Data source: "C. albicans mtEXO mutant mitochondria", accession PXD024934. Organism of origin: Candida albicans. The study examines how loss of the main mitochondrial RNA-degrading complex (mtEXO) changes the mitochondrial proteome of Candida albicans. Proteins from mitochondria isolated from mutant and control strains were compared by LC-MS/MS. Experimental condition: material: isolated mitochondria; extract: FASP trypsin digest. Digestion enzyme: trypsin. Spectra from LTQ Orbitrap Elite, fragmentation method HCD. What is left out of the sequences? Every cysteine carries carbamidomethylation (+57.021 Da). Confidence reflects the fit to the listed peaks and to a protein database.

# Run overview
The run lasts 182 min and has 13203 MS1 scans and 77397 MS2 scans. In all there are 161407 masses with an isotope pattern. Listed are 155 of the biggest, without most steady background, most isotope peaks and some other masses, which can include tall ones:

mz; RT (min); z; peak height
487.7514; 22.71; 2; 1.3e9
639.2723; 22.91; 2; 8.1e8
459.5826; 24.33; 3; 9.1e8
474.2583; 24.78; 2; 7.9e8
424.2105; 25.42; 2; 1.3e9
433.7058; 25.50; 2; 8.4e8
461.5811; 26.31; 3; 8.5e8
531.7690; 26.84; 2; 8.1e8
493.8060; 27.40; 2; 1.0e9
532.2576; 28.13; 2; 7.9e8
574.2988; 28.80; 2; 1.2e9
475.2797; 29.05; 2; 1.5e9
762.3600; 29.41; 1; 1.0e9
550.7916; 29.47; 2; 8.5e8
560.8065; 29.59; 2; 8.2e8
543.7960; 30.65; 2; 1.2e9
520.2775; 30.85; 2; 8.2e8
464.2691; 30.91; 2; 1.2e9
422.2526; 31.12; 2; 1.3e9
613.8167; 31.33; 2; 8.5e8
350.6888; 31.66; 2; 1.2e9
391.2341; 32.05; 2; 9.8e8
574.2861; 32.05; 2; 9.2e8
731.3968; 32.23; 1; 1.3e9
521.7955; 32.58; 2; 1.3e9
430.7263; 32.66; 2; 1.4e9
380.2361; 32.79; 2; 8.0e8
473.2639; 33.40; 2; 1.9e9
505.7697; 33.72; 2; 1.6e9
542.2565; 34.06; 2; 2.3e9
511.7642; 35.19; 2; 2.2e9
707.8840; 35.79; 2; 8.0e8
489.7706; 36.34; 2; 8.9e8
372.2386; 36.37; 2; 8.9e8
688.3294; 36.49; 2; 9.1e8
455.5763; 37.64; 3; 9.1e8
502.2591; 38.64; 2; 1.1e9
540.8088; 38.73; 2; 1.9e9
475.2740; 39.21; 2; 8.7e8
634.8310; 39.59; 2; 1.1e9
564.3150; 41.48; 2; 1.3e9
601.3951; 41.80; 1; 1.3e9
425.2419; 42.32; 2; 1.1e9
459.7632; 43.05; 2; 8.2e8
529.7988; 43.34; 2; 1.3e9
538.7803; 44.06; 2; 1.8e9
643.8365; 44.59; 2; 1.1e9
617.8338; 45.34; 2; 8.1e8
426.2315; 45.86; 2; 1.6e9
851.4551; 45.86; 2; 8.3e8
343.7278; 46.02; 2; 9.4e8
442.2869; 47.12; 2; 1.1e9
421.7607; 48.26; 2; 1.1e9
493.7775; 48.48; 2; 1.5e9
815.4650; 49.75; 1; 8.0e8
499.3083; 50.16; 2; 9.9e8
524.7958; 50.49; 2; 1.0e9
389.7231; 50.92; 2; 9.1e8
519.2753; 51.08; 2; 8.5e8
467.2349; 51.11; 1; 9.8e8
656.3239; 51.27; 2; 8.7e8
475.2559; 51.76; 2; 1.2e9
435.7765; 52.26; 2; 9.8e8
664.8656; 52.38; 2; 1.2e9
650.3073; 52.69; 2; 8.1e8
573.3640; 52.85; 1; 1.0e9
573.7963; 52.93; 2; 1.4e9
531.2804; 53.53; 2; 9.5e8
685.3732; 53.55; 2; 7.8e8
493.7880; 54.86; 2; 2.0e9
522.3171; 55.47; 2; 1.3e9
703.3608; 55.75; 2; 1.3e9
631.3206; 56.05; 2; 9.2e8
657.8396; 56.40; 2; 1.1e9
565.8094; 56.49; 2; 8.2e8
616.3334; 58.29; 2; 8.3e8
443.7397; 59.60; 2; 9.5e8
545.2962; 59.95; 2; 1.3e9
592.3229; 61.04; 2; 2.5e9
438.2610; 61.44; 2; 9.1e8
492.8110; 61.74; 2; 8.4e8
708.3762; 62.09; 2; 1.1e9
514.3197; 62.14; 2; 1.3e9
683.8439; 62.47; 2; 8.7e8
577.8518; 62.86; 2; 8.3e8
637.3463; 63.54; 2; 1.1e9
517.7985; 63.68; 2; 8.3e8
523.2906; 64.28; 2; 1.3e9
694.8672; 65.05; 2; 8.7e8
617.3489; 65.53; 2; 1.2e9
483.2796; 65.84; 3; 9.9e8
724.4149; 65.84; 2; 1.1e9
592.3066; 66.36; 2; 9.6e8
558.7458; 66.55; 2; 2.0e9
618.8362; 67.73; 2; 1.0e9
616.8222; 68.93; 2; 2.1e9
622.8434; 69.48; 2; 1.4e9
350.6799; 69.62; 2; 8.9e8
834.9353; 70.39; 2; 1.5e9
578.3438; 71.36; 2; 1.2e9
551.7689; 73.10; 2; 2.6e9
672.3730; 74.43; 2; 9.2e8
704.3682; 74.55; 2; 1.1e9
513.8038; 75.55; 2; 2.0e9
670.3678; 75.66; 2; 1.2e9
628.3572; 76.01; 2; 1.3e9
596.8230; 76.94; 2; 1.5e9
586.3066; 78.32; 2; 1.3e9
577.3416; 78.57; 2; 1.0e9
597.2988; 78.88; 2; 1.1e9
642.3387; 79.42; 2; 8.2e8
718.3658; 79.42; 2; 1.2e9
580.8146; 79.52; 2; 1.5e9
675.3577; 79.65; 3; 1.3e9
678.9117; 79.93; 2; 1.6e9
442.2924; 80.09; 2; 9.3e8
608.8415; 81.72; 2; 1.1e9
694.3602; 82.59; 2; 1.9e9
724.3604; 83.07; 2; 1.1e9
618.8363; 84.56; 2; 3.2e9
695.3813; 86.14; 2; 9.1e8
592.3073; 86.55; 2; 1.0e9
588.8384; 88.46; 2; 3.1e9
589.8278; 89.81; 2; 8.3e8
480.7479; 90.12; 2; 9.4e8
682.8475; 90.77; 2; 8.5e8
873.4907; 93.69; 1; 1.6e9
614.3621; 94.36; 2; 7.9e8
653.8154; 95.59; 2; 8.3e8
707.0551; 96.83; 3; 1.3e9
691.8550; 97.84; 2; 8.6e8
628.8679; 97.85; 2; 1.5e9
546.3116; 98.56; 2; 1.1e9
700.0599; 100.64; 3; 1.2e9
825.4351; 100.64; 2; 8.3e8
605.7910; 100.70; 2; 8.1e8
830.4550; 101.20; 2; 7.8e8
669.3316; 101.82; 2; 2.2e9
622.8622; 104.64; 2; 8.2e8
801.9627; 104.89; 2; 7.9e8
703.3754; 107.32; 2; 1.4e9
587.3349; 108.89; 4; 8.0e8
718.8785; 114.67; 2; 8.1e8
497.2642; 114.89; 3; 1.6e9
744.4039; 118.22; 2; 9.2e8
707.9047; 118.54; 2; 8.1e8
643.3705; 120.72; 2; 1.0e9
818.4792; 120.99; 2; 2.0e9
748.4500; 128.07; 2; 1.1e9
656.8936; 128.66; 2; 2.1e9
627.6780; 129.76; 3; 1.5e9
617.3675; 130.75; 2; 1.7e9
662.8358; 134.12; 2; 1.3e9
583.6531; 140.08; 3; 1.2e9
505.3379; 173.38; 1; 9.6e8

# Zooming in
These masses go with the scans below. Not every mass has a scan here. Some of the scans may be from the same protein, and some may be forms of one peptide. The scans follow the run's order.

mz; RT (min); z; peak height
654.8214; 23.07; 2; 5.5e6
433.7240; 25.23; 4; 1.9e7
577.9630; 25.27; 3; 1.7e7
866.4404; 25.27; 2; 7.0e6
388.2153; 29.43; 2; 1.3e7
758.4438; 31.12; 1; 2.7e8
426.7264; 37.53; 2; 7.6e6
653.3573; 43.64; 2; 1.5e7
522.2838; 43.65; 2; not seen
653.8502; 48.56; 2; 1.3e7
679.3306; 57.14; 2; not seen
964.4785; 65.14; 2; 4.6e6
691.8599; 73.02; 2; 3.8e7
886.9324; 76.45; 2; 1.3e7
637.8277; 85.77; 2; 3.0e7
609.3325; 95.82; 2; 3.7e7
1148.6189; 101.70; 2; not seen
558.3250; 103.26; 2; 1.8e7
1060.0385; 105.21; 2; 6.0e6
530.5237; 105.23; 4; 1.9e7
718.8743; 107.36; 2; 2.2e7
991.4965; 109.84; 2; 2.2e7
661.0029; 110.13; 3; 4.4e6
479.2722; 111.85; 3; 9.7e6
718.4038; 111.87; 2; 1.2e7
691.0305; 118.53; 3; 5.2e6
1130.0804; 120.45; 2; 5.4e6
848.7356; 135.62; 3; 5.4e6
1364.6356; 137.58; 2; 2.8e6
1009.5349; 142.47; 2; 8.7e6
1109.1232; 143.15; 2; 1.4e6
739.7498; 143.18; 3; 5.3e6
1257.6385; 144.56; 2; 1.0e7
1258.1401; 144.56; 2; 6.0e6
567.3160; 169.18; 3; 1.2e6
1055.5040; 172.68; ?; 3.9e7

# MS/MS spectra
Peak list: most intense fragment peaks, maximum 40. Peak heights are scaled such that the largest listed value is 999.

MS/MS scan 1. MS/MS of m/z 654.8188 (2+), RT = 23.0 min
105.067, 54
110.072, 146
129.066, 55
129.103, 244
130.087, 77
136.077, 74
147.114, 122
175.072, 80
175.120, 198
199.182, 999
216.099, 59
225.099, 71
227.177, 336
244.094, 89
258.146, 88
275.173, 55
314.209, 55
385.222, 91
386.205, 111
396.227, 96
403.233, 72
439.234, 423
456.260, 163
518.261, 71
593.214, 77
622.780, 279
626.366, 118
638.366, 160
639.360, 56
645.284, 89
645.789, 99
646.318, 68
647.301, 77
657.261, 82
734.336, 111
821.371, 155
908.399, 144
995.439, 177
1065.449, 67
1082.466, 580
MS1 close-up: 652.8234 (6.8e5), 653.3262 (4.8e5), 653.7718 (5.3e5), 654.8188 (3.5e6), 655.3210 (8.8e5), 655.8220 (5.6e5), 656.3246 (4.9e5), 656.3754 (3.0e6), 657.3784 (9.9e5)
Explained peaks: a2 at 199.182, y10 at 1082.466, b2 at 227.177, y1-H2O at 129.103, y9 at 995.439, y7 at 821.371, y8 at 908.399, y1 at 147.114, y6 at 734.336, y3-NH3 at 386.205, y3-H2O at 385.222, int DQ at 244.094, y2-NH3 at 258.146, int SS at 175.072, y1-NH3 at 130.087, y5 at 647.301, y3 at 403.233, y4 at 518.261, y10-NH3 at 1065.449, int DQ-CO at 216.099, b3 at 314.209, y2 at 275.173
Peptide matches:
1) LLSSSSSEDQQK - 99%

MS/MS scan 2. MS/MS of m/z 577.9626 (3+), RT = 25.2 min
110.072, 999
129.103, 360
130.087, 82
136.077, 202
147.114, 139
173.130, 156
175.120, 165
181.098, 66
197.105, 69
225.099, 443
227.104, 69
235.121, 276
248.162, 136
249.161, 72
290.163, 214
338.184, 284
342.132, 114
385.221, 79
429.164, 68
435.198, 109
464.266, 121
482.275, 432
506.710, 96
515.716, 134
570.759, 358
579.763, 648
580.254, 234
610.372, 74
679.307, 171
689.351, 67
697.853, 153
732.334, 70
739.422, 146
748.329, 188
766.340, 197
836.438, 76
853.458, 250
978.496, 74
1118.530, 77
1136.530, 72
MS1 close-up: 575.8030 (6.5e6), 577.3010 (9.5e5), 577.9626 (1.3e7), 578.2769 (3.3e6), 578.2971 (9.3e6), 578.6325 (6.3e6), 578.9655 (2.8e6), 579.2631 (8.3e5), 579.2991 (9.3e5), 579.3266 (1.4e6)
Explained peaks: Imm-H at 110.072, b2 at 225.099, y4 at 482.275, y1-H2O at 129.103, b3 at 338.184, int PH at 235.121, y7 at 853.458, b7 at 766.340, b7-H2O at 748.329, b6 at 679.307, y12++ at 697.853, y1 at 147.114, y2 at 248.162, y4-H2O at 464.266, int PED at 342.132, y1-NH3 at 130.087, y3 at 385.221, y7-NH3 at 836.438, y5 at 610.372, a2 at 197.105, int PE at 227.104, int PEDS at 429.164
Peptide matches:
1) HSLPEDSINEKPHTK - 99%

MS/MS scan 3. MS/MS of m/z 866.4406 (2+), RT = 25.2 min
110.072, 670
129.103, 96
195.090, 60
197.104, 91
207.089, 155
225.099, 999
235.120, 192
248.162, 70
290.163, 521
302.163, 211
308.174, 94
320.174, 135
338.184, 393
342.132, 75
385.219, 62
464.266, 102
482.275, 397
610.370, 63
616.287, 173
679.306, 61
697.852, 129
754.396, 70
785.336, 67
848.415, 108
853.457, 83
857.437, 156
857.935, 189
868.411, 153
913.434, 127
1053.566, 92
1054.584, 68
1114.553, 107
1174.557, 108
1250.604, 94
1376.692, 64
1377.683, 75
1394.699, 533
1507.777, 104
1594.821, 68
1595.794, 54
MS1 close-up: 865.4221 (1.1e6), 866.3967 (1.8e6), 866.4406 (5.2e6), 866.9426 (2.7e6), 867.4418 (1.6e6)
Same neutral mass as scan 2, in a different charge state and at about the same time. The peaks in common include that scan's b3, b6, y2, y3, y4, y5, y7 and y12++.
Explained peaks: b2 at 225.099, Imm-H at 110.072, y12 at 1394.699, y4 at 482.275, b3 at 338.184, int PH at 235.120, parent-NH3++ at 857.935, parent-H2O++ at 857.437, b2-H2O at 207.089, b3-H2O at 320.174, y12++ at 697.852, y13 at 1507.777, y4-H2O at 464.266, y1-H2O at 129.103, b11 at 1250.604, y9 at 1053.566, a2 at 197.104, y7 at 853.457, int PED at 342.132, y12-NH3 at 1377.683, y2 at 248.162, y13++ at 754.396, y14 at 1594.821, y12-H2O at 1376.692, y5 at 610.370, y3 at 385.219, b6 at 679.306
Peptide matches:
1) HSLPEDSINEKPHTK - 99%

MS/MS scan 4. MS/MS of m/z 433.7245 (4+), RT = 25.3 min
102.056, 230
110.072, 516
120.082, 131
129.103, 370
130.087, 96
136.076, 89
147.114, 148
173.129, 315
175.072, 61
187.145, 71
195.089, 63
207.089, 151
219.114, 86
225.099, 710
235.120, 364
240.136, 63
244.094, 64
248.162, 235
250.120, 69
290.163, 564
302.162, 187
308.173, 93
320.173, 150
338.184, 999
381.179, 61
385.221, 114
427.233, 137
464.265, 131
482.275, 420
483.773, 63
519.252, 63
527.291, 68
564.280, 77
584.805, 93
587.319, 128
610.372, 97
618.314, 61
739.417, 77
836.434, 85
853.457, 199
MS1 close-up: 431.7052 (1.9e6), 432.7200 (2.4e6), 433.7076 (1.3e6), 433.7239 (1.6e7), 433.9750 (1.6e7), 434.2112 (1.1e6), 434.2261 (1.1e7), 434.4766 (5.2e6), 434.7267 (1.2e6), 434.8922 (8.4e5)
The same neutral mass as scan 3, at another charge and at about the same time. The peaks in common include that scan's b2, b3, y2, y3, y4, y5 and y7.
Explained peaks: b3 at 338.184, b2 at 225.099, Imm-H at 110.072, y4 at 482.275, y1-H2O at 129.103, int PH at 235.120, y2 at 248.162, Imm-E at 102.056, y7 at 853.457, b2-H2O at 207.089, b3-H2O at 320.173, y1 at 147.114, y7++ at 427.233, y4-H2O at 464.265, y3 at 385.221, y5 at 610.372, y1-NH3 at 130.087, y10++ at 584.805, y7-NH3 at 836.434, b5 at 564.280, y6 at 739.417, y9++ at 527.291, int NE at 244.094, y8++ at 483.773
Peptide matches:
1) HSLPEDSINEKPHTK - 99%

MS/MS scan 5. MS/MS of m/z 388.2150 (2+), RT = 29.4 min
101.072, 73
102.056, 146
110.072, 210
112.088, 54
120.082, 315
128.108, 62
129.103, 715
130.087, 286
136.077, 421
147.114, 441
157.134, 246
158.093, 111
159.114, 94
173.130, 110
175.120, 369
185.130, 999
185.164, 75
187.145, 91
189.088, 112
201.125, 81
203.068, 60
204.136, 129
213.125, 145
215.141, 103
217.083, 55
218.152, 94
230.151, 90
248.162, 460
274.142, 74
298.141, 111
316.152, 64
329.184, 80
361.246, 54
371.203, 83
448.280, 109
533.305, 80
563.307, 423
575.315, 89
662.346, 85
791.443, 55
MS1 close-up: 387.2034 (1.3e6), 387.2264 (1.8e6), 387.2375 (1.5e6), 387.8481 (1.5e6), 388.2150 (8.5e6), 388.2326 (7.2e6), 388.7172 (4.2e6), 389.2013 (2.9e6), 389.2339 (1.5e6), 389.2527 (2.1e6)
Explained peaks: y1-H2O at 129.103, y1 at 147.114, y1-NH3 at 130.087, Imm-E at 102.056, b3-H2O at 298.141, a2 at 173.130, y2 at 218.152, y5 at 575.315, y6 at 662.346, b2 at 201.125, b3 at 316.152
Peptide matches:
1) ISDELAK - 80%

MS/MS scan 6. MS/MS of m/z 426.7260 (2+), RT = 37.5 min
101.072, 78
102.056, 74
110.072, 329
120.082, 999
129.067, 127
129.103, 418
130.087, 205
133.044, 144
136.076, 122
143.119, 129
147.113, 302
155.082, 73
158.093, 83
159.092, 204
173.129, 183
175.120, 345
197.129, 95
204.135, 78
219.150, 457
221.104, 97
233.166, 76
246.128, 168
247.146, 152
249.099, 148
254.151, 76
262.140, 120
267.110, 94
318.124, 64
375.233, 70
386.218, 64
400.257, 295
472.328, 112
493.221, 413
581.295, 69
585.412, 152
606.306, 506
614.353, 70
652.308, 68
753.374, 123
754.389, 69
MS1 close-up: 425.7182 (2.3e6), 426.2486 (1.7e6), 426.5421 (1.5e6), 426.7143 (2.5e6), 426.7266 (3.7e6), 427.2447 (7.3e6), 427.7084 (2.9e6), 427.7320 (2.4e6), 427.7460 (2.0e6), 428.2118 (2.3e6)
Explained peaks: Imm-F at 120.082, y5 at 606.306, a2 at 219.150, y4 at 493.221, y1 at 175.120, b2 at 247.146, Imm-C(cam) at 133.044, y6 at 753.374, y1-NH3 at 158.093, y2-NH3 at 318.124
Peptide matches:
1) VFIGTCR - 99%

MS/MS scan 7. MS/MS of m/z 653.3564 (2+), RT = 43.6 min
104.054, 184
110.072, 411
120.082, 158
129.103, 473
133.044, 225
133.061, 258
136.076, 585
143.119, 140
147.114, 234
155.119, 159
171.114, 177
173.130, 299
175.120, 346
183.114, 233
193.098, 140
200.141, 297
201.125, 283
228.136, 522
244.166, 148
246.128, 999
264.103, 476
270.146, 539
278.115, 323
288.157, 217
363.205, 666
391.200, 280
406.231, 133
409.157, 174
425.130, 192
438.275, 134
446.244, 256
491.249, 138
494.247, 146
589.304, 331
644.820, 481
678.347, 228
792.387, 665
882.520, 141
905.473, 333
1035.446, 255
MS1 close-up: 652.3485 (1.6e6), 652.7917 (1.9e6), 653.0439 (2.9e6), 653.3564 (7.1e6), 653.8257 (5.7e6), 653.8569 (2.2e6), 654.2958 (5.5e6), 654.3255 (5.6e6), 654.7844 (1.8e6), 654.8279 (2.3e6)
Explained peaks: y8 at 792.387, b3-H2O at 270.146, y1-H2O at 129.103, y9 at 905.473, a2 at 173.130, b2 at 201.125, y1 at 147.114, b2-H2O at 183.114, y7 at 678.347, b3 at 288.157, y4 at 406.231
Peptide matches:
1) LSSLINGSQGTTK - 99%

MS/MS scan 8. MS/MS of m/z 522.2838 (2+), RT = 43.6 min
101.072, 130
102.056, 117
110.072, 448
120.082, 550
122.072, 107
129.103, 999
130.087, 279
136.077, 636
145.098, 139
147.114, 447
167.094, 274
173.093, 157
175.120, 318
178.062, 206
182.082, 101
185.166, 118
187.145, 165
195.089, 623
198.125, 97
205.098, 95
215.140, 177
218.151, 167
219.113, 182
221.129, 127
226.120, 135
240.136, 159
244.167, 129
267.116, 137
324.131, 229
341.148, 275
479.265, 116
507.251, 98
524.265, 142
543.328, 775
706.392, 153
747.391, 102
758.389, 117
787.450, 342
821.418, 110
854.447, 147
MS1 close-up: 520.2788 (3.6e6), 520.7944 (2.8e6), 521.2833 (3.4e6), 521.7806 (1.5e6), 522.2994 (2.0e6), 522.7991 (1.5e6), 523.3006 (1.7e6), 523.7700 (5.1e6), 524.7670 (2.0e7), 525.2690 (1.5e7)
Explained peaks: y1-H2O at 129.103, Imm-F at 120.082, Imm-H at 110.072, y1 at 147.114, y1-NH3 at 130.087, b2 at 173.093, y7-NH3 at 854.447, a2 at 145.098, y2 at 244.167, y6 at 758.389, Imm-E at 102.056
Peptide matches:
1) ATIEFHTPK - 55%

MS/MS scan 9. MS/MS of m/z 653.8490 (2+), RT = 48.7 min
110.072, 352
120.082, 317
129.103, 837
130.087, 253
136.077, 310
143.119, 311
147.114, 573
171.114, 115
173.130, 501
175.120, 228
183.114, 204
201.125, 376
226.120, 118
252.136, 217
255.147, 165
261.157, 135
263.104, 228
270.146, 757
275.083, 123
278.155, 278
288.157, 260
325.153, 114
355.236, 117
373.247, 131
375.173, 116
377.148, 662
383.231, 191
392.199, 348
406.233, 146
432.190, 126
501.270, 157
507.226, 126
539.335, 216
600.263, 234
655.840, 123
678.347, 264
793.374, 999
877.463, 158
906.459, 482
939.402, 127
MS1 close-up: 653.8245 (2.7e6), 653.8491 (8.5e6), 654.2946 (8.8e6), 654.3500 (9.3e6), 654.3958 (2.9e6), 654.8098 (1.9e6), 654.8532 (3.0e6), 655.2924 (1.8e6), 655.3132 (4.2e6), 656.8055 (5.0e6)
Against scan 7, this peptide measures about 0.99 Da heavier. The peaks in common include that scan's b2, b3, y1, y4 and y7. Shifted by that mass: scan 7's y8 to 793.374, y9 to 906.459.
Explained peaks: y8 at 793.374, y1-H2O at 129.103, b3-H2O at 270.146, y1 at 147.114, a2 at 173.130, y9 at 906.459, b2 at 201.125, y7 at 678.347, b3 at 288.157, y1-NH3 at 130.087, b2-H2O at 183.114, b4-H2O at 383.231, y10-H2O++ at 501.270, y4 at 406.233
Peptide matches:
1) LSSLIN[Deamidated]GSQGTTK - 99%

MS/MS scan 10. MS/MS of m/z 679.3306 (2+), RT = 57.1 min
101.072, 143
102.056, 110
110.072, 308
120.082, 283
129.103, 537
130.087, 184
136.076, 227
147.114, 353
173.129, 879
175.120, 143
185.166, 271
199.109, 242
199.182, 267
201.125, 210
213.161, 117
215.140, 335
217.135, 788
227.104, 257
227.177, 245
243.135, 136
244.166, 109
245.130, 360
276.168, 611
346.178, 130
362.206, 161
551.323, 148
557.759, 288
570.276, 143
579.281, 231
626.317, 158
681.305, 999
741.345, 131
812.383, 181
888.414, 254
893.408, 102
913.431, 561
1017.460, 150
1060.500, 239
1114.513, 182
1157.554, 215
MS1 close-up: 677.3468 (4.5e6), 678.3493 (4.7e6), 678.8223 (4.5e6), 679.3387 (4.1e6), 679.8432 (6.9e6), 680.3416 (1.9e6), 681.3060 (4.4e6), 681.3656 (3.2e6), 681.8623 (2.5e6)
Explained peaks: y1-H2O at 129.103, y1 at 147.114, a2 at 215.140, y9++ at 557.759, Imm-F at 120.082, y7 at 888.414, Imm-Y at 136.076, y1-NH3 at 130.087, y9 at 1114.513, y8 at 1017.460, Imm-Q at 101.072, b2 at 243.135, Imm-E at 102.056
Peptide matches:
1) LEPEYDQTSFK selected as M+1 - 70%

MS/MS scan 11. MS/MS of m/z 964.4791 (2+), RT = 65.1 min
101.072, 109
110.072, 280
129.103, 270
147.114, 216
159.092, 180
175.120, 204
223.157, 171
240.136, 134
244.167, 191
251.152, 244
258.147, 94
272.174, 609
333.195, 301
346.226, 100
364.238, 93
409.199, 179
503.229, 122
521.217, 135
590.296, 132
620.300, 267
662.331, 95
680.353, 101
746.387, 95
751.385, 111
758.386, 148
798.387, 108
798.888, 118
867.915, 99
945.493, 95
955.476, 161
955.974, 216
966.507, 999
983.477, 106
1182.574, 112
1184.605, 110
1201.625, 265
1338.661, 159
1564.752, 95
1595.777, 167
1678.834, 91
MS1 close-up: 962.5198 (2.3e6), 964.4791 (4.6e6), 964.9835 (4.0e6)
Explained peaks: y2 at 333.195, Imm-H at 110.072, y1-H2O at 129.103, b12++ at 620.300, parent-NH3++ at 955.974, y1 at 147.114, Imm-W at 159.092, b3 at 409.199, b15 at 1595.777, parent-H2O++ at 955.476, b13 at 1338.661, y4 at 590.296, b15++ isotope at 798.888, b11 at 1182.574, b7 at 751.385, Imm-Q at 101.072, b15++ at 798.387, b9 at 983.477, b6 at 680.353, b6-H2O at 662.331, y8 at 945.493, y6 at 746.387
Peptide matches:
1) RHDATVATMAQGVQEWK - 99%

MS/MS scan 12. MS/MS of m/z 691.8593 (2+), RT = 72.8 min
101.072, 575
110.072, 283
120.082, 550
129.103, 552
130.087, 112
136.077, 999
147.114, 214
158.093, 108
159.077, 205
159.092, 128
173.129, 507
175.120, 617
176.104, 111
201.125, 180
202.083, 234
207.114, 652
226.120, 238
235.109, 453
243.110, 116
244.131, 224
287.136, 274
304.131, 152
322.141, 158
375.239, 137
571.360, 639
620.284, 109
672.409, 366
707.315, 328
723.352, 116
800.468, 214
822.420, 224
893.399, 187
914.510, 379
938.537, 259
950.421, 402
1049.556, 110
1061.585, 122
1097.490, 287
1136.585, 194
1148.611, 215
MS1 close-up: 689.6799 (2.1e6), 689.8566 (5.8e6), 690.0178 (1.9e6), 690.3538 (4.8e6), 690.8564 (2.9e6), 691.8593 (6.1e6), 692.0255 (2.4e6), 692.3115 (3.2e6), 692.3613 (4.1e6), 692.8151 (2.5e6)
Explained peaks: Imm-Y at 136.077, a2 at 207.114, y5 at 571.360, y1 at 175.120, Imm-Q at 101.072, Imm-F at 120.082, int SL-CO at 173.129, b2 at 235.109, y8 at 914.510, y6 at 672.409, y10 at 1148.611, y7 at 800.468, int AS at 159.077, int SL at 201.125, b3 at 322.141, b3-H2O at 304.131, y3 at 375.239, y9 at 1061.585, int NQ at 243.110, y1-NH3 at 158.093
Peptide matches:
1) YASFNQTPVSLR - 99%

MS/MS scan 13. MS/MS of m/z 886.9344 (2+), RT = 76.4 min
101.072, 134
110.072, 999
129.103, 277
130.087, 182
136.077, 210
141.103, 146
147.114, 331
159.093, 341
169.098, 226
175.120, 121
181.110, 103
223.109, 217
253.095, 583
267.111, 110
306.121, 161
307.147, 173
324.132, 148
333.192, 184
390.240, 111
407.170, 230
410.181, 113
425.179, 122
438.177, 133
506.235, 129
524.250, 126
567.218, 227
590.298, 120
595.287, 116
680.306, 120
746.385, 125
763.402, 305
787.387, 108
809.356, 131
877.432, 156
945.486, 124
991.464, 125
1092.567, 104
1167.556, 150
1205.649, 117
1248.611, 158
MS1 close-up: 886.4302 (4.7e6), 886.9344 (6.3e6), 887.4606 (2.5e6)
Explained peaks: Imm-H at 110.072, b2 at 253.095, Imm-W at 159.093, y1 at 147.114, y1-H2O at 129.103, b4-H2O at 407.170, y2 at 333.192, y1-NH3 at 130.087, b3-H2O at 306.121, y11 at 1248.611, parent-H2O++ at 877.432, b3 at 324.132, Imm-Q at 101.072, b5-H2O at 506.235, b5 at 524.250, y6 at 746.385, y8 at 945.486, b4 at 425.179, y4 at 590.298, b6 at 595.287
Peptide matches:
1) HDATVATMAQGVQEWK selected as M+1 - 99%

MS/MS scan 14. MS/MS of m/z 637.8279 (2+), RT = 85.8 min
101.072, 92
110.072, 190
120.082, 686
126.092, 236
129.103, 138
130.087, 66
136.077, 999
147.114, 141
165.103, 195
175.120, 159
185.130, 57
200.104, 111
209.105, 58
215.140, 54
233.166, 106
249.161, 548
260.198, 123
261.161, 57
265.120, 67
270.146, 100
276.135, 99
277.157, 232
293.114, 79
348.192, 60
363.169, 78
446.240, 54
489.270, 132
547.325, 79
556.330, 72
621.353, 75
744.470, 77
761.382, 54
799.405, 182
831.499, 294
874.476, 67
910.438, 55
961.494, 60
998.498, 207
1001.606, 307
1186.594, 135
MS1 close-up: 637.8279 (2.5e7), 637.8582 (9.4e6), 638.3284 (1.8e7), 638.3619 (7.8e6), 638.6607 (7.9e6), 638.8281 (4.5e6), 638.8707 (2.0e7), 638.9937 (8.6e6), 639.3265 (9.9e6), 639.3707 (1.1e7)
Explained peaks: Imm-Y at 136.077, Imm-F at 120.082, a2 at 249.161, b2 at 277.157, y9 at 998.498, y7 at 799.405, y1 at 147.114, y1-H2O at 129.103, y5 at 489.270, y2 at 260.198, int AQ at 200.104, Imm-Q at 101.072, int YAQ at 363.169, y1-NH3 at 130.087, b3 at 348.192, y8-NH3 at 910.438
Peptide matches:
1) LYAQYFGGDLK - 99%

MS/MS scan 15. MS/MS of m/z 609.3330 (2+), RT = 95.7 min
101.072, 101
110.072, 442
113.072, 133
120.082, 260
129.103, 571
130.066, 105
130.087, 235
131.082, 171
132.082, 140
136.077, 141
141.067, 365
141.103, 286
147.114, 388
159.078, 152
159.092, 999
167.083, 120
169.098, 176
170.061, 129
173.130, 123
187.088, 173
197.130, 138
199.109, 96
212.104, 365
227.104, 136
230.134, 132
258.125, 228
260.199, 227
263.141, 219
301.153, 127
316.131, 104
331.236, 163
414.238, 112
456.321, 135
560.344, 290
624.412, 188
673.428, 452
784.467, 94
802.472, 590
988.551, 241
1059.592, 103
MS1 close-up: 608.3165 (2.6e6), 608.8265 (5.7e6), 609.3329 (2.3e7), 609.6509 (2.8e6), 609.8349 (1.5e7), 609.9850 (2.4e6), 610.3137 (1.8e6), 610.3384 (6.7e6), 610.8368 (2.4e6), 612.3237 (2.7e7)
Explained peaks: Imm-W at 159.092, y7 at 802.472, y1-H2O at 129.103, y6 at 673.428, y1 at 147.114, b2-H2O at 141.067, b3-H2O at 212.104, y5 at 560.344, y8 at 988.551, y1-NH3 at 130.087, int AW at 258.125, y2 at 260.199, a2 at 131.082, y3 at 331.236, b2 at 159.078, int TQA at 301.153, int LTQA at 414.238, int WE at 316.131, y9 at 1059.592, Imm-Q at 101.072, y7-H2O at 784.467
Peptide matches:
1) GTAWELTQALK - 99%

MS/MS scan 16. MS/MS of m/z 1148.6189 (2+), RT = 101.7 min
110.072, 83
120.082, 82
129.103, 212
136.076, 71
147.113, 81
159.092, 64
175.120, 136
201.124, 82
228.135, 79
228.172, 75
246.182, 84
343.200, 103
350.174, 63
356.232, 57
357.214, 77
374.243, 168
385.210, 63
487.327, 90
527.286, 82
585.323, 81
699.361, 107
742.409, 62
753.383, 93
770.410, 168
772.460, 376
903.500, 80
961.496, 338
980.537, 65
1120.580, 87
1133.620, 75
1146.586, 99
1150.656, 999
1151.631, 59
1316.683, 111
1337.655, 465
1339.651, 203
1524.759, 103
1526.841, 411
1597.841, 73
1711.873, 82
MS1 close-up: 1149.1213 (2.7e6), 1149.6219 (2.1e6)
Explained peaks: b11 at 1150.656, y14 at 1526.841, y7 at 772.460, y1-H2O at 129.103, y3 at 374.243, b7 at 770.410, y12 at 1316.683, b6 at 699.361, b14 at 1524.759, b3 at 343.200, y10 at 1146.586, b7-NH3 at 753.383, y4 at 487.327, y2 at 246.182, int PSTIQ at 527.286, y16 at 1711.873, b5 at 585.323, y1 at 147.113, y8 at 903.500, int LN at 228.135, y3-NH3 at 357.214, b2 at 228.172, b11-NH3 at 1133.620, y15 at 1597.841, b9 at 980.537, a7 at 742.409, y3-H2O at 356.232
Peptide matches:
1) VKDLENAPLGLNEMPSTIQVK - 99%

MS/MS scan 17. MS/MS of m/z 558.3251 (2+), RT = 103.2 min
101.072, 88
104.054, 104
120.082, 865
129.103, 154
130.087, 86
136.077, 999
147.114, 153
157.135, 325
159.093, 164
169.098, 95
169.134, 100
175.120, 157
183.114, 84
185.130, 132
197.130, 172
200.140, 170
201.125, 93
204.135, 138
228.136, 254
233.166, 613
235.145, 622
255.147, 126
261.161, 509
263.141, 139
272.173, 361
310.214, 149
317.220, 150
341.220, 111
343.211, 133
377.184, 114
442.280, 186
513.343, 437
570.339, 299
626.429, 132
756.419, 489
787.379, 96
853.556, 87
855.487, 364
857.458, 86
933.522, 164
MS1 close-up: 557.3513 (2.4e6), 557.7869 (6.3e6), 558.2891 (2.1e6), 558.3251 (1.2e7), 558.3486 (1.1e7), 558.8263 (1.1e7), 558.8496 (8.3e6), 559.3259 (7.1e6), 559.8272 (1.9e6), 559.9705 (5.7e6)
Explained peaks: Imm-F at 120.082, a2 at 233.166, b2 at 261.161, y6 at 756.419, y7 at 855.487, y2 at 272.173, y5 at 570.339, int QV at 228.136, y4 at 442.280, int QV-CO at 200.140, Imm-W at 159.093, y1 at 175.120, y3 at 343.211, y2-NH3 at 255.147, int AP at 169.098, Imm-Q at 101.072
Peptide matches:
1) FLVWQVAPR - 90%
Another precursor seems to contribute: YVNIIPVIGK [z=2] - y1 at 147.114, y2 at 204.135, b2 at 263.141, y3 at 317.220, b3 at 377.184, y5 at 513.343, y6 at 626.429, y8 at 853.556

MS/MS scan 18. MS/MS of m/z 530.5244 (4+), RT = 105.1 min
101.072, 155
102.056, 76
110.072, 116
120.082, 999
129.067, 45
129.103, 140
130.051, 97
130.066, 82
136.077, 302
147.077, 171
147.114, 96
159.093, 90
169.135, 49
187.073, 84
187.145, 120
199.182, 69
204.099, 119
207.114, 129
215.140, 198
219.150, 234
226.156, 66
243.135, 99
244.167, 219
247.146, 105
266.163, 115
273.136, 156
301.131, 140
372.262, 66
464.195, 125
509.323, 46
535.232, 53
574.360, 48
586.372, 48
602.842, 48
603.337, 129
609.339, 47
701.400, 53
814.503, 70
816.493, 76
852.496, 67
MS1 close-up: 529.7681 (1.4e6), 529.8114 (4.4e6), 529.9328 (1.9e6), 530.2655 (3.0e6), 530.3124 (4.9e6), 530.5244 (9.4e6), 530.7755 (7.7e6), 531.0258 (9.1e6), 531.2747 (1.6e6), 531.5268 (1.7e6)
Explained peaks: Imm-F at 120.082, Imm-Y at 136.077, y2 at 244.167, int LT at 215.140, a2 at 273.136, Imm-Q at 101.072, y1-H2O at 129.103, b2 at 301.131, y10-NH3++ at 603.337, b3 at 464.195, int LT-CO at 187.145, Imm-H at 110.072, int HK at 266.163, int EL at 243.135, y1 at 147.114, Imm-W at 159.093, Imm-E at 102.056, y7 at 852.496, y2-H2O at 226.156, y3 at 372.262, b4 at 535.232, y10-H2O++ at 602.842, y4 at 509.323
Peptide matches:
1) NWYAQSFQELTELHKPK - 99%

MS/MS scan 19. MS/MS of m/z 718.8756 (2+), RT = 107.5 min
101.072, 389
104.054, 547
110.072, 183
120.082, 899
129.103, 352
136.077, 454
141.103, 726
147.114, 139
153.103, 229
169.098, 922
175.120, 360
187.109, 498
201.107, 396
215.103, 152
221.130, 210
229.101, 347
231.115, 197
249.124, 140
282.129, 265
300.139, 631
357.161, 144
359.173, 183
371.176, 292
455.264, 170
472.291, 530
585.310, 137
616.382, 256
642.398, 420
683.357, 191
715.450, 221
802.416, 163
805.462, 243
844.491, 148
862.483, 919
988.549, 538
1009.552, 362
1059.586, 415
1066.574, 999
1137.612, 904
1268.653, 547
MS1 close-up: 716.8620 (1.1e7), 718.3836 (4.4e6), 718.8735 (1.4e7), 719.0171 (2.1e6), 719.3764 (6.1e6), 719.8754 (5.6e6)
Explained peaks: y10 at 1066.574, b2 at 169.098, y8 at 862.483, y11 at 1137.612, Imm-F at 120.082, a2 at 141.103, b3 at 300.139, Imm-M at 104.054, y12 at 1268.653, y4 at 472.291, Imm-Y at 136.077, y6 at 642.398, int PM-CO at 201.107, y9 at 1009.552, y1 at 175.120, int PM at 229.101, b4 at 371.176, b3-H2O at 282.129, y7 at 805.462, y13++ at 683.357, y4-NH3 at 455.264, int PMAG at 357.161
Peptide matches:
1) APMAGFGYGLPISR - 99%

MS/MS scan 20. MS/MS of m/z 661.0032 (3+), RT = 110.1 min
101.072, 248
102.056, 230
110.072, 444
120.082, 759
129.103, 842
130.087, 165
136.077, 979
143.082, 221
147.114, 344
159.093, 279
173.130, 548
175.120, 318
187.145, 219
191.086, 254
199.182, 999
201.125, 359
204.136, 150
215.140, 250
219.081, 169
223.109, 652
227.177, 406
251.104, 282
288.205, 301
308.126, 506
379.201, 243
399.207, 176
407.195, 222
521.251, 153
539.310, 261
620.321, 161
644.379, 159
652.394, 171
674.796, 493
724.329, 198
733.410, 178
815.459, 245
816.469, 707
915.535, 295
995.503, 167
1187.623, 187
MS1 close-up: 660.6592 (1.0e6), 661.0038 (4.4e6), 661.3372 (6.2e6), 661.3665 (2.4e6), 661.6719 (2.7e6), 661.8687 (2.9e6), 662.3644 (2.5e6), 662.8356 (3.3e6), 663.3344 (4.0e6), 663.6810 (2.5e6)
Explained peaks: a2 at 199.182, Imm-Y at 136.077, Imm-H at 110.072, b2 at 227.177, y1 at 175.120, y4 at 539.310, y6 at 815.459, Imm-E at 102.056, y10 at 1187.623, y5 at 652.394
Peptide matches:
1) LISMEGYGTDVYLHLNR - 90%
Another precursor seems to contribute: SYGVVPMGLITGK [z=2] - y1 at 147.114, y2 at 204.136, b2 at 251.104, b3 at 308.126, b4 at 407.195, y8 at 816.469, y9 at 915.535

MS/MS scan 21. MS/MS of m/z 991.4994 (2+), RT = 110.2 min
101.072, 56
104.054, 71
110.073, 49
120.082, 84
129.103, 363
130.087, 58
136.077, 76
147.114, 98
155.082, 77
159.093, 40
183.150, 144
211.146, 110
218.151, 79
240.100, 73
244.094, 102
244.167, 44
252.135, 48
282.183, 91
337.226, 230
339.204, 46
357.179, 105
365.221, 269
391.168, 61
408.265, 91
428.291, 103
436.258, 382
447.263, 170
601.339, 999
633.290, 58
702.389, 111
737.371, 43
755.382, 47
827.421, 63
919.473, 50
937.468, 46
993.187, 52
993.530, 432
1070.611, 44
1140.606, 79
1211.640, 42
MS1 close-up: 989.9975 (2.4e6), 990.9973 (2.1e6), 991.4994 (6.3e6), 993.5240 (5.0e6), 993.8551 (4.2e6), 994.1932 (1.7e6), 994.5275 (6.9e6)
Explained peaks: Imm-Y at 136.077, Imm-M at 104.054, Imm-H at 110.073
Peptide matches:
1) LISMEGYGTDVYLHLNR selected as M+1 - 50%

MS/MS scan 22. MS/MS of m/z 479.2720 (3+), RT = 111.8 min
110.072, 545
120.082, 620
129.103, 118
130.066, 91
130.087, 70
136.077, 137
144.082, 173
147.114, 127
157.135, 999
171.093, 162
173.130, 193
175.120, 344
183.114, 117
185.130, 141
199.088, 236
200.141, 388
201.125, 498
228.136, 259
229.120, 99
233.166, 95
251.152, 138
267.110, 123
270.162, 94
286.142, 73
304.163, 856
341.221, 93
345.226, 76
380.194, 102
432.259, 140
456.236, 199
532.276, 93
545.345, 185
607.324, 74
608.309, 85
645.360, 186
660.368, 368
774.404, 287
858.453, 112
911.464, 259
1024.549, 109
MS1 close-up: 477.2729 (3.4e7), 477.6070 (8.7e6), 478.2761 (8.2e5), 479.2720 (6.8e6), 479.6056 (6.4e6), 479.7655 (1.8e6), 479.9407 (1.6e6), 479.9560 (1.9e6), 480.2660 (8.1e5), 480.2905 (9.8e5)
Explained peaks: a2 at 157.135, y2 at 304.163, Imm-H at 110.072, int ID-CO at 201.125, int IN-CO at 200.141, y1 at 175.120, y6 at 774.404, int IN at 228.136, y7 at 911.464, y7++ at 456.236, y5 at 645.360, b2 at 185.130, int LH at 251.152, int HE at 267.110, y8 at 1024.549, int LHE at 380.194, int ID at 229.120, y4 at 532.276, int INL at 341.221
Peptide matches:
1) AINLLHEIIDER - 99%

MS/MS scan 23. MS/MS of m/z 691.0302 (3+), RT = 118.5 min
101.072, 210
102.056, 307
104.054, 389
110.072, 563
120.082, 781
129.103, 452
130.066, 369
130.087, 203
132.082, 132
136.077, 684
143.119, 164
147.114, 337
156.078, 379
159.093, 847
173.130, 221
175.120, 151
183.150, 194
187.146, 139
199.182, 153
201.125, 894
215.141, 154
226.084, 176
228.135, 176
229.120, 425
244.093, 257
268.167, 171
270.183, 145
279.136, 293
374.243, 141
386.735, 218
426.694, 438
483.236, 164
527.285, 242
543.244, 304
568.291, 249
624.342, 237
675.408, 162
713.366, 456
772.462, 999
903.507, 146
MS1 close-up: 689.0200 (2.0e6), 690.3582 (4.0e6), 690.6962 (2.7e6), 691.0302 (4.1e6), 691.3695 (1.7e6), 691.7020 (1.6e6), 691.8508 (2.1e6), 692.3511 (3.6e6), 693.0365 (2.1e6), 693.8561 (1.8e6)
Explained peaks: y7 at 772.462, a2 at 201.125, y1-H2O at 129.103, b2 at 229.120, Imm-M at 104.054, y1 at 147.114, Imm-E at 102.056, b5 at 543.244, int PSTIQ at 527.285, int PLGLNE at 624.342, y7++ at 386.735, Imm-Q at 101.072, y1-NH3 at 130.087, int PLG at 268.167, y6 at 675.408, y8 at 903.507, y3 at 374.243
Peptide matches:
1) DLENAPLGLNEMPSTIQVK selected as M+2 - 90%

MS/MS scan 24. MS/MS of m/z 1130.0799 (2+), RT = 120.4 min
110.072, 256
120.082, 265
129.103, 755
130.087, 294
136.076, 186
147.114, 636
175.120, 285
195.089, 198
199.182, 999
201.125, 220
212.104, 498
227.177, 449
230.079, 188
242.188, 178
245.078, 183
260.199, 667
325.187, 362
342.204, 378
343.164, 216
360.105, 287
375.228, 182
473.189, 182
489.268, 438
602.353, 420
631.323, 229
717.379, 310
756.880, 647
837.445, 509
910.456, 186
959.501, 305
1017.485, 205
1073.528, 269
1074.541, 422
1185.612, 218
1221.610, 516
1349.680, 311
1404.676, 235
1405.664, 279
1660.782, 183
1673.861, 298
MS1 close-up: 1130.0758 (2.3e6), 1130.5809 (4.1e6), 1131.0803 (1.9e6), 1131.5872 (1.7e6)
Explained peaks: a2 at 199.182, y1-H2O at 129.103, y2 at 260.199, y1 at 147.114, y10 at 1221.610, y14++ at 837.445, int PN at 212.104, b2 at 227.177, y4 at 489.268, y9 at 1074.541, y5 at 602.353, b3 at 342.204, int PNL at 325.187, y11 at 1349.680, y6 at 717.379, y8 at 959.501, y14 at 1673.861, y1-NH3 at 130.087, int DED at 360.105, y18++ at 1073.528, Imm-F at 120.082, b10 at 1185.612, int DIN at 343.164, int ND at 230.079, b8 at 910.456, int DE at 245.078, int IDED at 473.189, y3 at 375.228, y2-H2O at 242.188
Peptide matches:
1) LIDEDPNLKFDEIDINDLK - 99%

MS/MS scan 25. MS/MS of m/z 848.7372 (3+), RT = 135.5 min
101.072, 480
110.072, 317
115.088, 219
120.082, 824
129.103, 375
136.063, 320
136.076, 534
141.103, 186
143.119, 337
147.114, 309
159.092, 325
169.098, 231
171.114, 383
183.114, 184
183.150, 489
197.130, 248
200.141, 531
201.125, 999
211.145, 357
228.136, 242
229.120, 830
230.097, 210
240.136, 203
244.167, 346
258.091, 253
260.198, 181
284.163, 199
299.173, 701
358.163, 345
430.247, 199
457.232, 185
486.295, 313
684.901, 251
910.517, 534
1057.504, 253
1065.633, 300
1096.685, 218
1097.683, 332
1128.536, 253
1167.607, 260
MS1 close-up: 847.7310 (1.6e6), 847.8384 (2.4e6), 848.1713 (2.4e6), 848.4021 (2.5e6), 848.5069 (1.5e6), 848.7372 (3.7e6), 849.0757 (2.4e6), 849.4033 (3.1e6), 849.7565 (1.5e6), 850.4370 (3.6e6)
Explained peaks: a2 at 201.125, b2 at 229.120, Imm-F at 120.082, Imm-Y at 136.076, y8 at 910.517, y1-H2O at 129.103, y2 at 244.167, Imm-W at 159.092, y1 at 147.114, y10 at 1167.607, y3 at 430.247
Peptide matches:
1) VESPTYGMSYFNPCPGNIVWPK selected as M+1 - 90%

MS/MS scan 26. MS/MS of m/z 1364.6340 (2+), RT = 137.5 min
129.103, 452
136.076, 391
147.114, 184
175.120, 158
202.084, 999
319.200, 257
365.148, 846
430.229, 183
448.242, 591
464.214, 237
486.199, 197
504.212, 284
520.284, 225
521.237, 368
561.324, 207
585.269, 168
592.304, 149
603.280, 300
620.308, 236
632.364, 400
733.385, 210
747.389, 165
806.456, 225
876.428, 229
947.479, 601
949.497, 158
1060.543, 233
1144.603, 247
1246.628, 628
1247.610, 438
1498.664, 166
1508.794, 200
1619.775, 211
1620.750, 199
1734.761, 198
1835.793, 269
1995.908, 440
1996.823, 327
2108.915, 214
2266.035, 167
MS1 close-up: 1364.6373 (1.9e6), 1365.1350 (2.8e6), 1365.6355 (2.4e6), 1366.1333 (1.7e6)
Explained peaks: b2 at 202.084, b3 at 365.148, y12 at 1246.628, y9 at 947.479, y4 at 448.242, y1-H2O at 129.103, y6 at 632.364, Imm-Y at 136.076, b5 at 521.237, b6-NH3 at 603.280, b5-NH3 at 504.212, b17-NH3 at 1835.793, y3 at 319.200, b4 at 464.214, b6 at 620.308, y10 at 1060.543, y8 at 876.428, y19 at 2108.915, y15 at 1619.775, b7 at 733.385, y5 at 561.324, y16 at 1734.761, y1 at 147.114, y4-H2O at 430.229, y7 at 747.389
Peptide matches:
1) SNYVGVICTDCNVGEIAEDAIETAK - 99%

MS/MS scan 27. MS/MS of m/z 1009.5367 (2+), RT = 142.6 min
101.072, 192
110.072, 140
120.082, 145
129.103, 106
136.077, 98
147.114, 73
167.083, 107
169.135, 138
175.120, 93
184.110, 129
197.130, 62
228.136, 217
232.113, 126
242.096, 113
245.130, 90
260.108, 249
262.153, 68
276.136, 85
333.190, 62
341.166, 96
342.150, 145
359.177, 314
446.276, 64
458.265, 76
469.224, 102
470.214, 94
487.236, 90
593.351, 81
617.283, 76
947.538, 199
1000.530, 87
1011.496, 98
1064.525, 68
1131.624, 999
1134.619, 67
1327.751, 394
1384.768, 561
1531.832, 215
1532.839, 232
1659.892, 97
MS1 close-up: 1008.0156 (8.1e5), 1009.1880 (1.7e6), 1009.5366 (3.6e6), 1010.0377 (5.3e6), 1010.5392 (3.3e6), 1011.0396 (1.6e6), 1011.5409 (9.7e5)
Explained peaks: y11 at 1131.624, y14 at 1384.768, y13 at 1327.751, b3 at 359.177, b2 at 260.108, y15 isotope at 1532.839, int VQ at 228.136, y15 at 1531.832, y9 at 947.538, a1 at 101.072, Imm-F at 120.082, b3-NH3 at 342.150, int PV-CO at 169.135, a2 at 232.113, b2-H2O at 242.096, b4-H2O at 469.224, y16 at 1659.892, b3-H2O at 341.166, b4-NH3 at 470.214, y1 at 175.120, b4 at 487.236, parent-H2O++ at 1000.530, int QF at 276.136, b5-NH3 at 617.283, y2 at 262.153, y4 at 446.276, int PV at 197.130, y3 at 333.190
Peptide matches:
1) QMVQFGPVPSPGSIFLASR - 99%

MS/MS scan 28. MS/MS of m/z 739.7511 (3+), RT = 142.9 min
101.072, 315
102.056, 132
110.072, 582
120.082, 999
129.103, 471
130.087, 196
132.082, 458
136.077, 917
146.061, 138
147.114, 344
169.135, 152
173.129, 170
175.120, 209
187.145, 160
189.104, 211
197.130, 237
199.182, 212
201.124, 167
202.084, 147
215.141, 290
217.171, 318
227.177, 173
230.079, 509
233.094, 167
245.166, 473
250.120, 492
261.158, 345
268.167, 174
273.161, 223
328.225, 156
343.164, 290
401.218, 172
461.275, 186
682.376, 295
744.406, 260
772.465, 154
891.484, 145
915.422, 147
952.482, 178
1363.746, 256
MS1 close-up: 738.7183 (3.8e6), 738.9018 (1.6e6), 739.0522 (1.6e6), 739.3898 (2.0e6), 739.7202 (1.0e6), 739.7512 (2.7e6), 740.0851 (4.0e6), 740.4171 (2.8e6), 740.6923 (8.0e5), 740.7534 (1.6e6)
Explained peaks: Imm-H at 110.072, b2 at 230.079, y1-H2O at 129.103, y2 at 261.158, y1 at 147.114, y12++ at 682.376, b3 at 343.164, y12 at 1363.746, y1-NH3 at 130.087, int TLI at 328.225, a2 at 202.084, Imm-E at 102.056
Peptide matches:
1) NDLATLIIPVISNHVNELNK - 90%

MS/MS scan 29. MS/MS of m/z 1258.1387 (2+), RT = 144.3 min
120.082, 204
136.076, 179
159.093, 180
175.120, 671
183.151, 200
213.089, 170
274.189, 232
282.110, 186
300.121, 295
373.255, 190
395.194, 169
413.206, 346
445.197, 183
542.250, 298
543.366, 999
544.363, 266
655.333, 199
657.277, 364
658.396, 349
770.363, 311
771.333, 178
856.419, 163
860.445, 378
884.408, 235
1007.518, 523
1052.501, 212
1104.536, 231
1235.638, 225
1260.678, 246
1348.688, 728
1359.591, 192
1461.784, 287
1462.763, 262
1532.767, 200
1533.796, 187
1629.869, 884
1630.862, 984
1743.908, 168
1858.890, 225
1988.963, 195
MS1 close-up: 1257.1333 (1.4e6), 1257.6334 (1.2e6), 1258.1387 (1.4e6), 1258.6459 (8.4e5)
Explained peaks: y5 at 543.366, y15 isotope at 1630.862, y15 at 1629.869, y12 at 1348.688, y1 at 175.120, y9 at 1007.518, y8 at 860.445, int PDSLED at 657.277, y6 at 658.396, b4 at 413.206, b7 at 770.363, int PDSLE at 542.250, int PDS at 300.121, y13 at 1461.784, b8 at 884.408, y2 at 274.189, b10 at 1052.501, Imm-F at 120.082, a2 at 183.151, b6 at 655.333, y3 at 373.255, int PDS-H2O at 282.110, int DSLE at 445.197, int PD at 213.089, b4-H2O at 395.194, y16 at 1743.908
Peptide matches:
1) IPDSLEDNPAINNIFSDDGIVVR selected as M+2 - 98%

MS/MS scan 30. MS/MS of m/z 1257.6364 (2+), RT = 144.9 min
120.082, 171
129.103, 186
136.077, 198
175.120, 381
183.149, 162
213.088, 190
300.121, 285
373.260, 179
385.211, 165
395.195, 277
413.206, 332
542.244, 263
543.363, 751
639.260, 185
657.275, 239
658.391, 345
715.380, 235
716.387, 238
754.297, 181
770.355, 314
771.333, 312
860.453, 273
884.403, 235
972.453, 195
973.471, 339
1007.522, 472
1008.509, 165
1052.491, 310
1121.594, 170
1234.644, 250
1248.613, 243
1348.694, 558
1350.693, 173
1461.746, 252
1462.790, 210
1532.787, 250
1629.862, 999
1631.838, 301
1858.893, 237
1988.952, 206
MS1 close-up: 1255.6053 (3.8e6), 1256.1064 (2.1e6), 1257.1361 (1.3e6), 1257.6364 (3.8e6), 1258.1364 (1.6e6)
Explained peaks: y15 at 1629.862, y5 at 543.363, y12 at 1348.694, y9 at 1007.522, y1 at 175.120, y6 at 658.391, b4 at 413.206, b7 at 770.355, b10 at 1052.491, int PDS at 300.121, b4-H2O at 395.195, y8 at 860.453, int PDSLE at 542.244, y14 at 1532.787, y11 at 1234.644, parent-NH3++ at 1248.613, int PDSLED at 657.275, b8 at 884.403, int PD at 213.088, y3 at 373.260, Imm-F at 120.082, a4 at 385.211, a2 at 183.149
Peptide matches:
1) IPDSLEDNPAINNIFSDDGIVVR selected as M+1 - 99%

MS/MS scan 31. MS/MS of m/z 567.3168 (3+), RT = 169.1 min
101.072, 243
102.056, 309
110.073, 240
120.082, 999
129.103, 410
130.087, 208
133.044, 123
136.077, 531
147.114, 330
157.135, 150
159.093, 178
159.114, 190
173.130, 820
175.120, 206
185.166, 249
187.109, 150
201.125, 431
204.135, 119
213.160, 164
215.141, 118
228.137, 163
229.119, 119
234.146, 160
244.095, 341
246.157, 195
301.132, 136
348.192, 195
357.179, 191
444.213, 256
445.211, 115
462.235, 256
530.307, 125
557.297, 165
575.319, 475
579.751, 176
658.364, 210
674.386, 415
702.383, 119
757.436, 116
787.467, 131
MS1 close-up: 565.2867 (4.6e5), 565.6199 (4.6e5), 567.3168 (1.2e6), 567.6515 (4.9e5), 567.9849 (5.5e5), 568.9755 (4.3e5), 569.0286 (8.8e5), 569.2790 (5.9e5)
Explained peaks: a2 at 173.130, y5 at 575.319, b2 at 201.125, y6 at 674.386, y1-H2O at 129.103, y1 at 147.114, Imm-E at 102.056, y4 at 462.235, b4 at 444.213, Imm-Q at 101.072, y1-NH3 at 130.087, y3 at 348.192, int LQD at 357.179, b5 at 557.297, y2 at 234.146, y7 at 787.467, y4-NH3 at 445.211
Peptide matches:
1) SLQDIINELVLNNSK - 99%

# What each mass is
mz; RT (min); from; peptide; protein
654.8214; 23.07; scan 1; LLSSSSSEDQQK; APL2
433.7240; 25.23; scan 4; HSLPEDSINEKPHTK; PDK2
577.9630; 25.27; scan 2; HSLPEDSINEKPHTK; PDK2
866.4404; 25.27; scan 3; HSLPEDSINEKPHTK; PDK2
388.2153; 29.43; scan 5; ISDELAK (uncertain); PDK2, if the peptide is right
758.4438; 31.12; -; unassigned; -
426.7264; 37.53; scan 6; VFIGTCR; ENV7
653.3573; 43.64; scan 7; LSSLINGSQGTTK; PDK2
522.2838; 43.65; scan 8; ATIEFHTPK (uncertain); PDK2, if the peptide is right
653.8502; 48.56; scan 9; LSSLIN[Deamidated]GSQGTTK; PDK2
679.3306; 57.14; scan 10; LEPEYDQTSFK selected as M+1 (uncertain); PDK2, if the peptide is right
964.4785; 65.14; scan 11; RHDATVATMAQGVQEWK; PDK2
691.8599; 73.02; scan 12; YASFNQTPVSLR; PDK2
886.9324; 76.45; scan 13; HDATVATMAQGVQEWK selected as M+1; PDK2
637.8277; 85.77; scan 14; LYAQYFGGDLK; PDK2
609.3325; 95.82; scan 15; GTAWELTQALK; PDK2
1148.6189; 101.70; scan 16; VKDLENAPLGLNEMPSTIQVK; PDK2
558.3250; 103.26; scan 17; FLVWQVAPR; -
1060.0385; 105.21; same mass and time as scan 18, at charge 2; NWYAQSFQELTELHKPK; PDK2
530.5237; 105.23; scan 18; NWYAQSFQELTELHKPK; PDK2
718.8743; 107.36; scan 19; APMAGFGYGLPISR; PDK2
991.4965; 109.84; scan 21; LISMEGYGTDVYLHLNR selected as M+1 (only a guess); PDK2, if the peptide is right
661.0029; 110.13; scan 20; LISMEGYGTDVYLHLNR; PDK2
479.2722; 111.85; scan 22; AINLLHEIIDER; APL2
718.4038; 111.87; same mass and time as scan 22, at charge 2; AINLLHEIIDER; APL2
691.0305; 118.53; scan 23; DLENAPLGLNEMPSTIQVK selected as M+2; PDK2
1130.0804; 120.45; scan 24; LIDEDPNLKFDEIDINDLK; PDK2
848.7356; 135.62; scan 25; VESPTYGMSYFNPCPGNIVWPK selected as M+1; PDK2
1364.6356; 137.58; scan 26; SNYVGVICTDCNVGEIAEDAIETAK; PDK2
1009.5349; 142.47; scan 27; QMVQFGPVPSPGSIFLASR; PDK2
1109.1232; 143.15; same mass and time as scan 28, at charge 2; NDLATLIIPVISNHVNELNK; APL2
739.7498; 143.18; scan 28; NDLATLIIPVISNHVNELNK; APL2
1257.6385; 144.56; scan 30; IPDSLEDNPAINNIFSDDGIVVR selected as M+1; PDK2
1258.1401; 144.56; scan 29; IPDSLEDNPAINNIFSDDGIVVR selected as M+2; PDK2
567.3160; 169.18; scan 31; SLQDIINELVLNNSK; ENV7
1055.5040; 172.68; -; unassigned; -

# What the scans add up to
- Scans 1, 22 and 28: 3 peptides of AP complex subunit beta (APL2, A0A1D8PJI6). These scans cover residues 414-425, 449-468 and 563-574 of its 774 residues.
- Scans 2, 3, 4, 7, 9, 11, 12, 13, 14, 15, 16, 18, 19, 20, 23, 24, 25, 26, 27, 29 and 30: 17 peptides of Protein-serine/threonine kinase (PDK2, A0A1D8PTU9). These scans cover residues 2-12, 18-48, 62-99, 115-129, 135-157, 180-201, 220-236, 284-296, 300-324, 384-402 and 461-502 of its 511 residues. Scans 5, 8, 10 and 21 may belong here too.
- Scans 6 and 31: 2 peptides of non-specific serine/threonine protein kinase (ENV7, A0A1D8PRI2). These scans cover residues 119-133 and 142-148 of its 364 residues.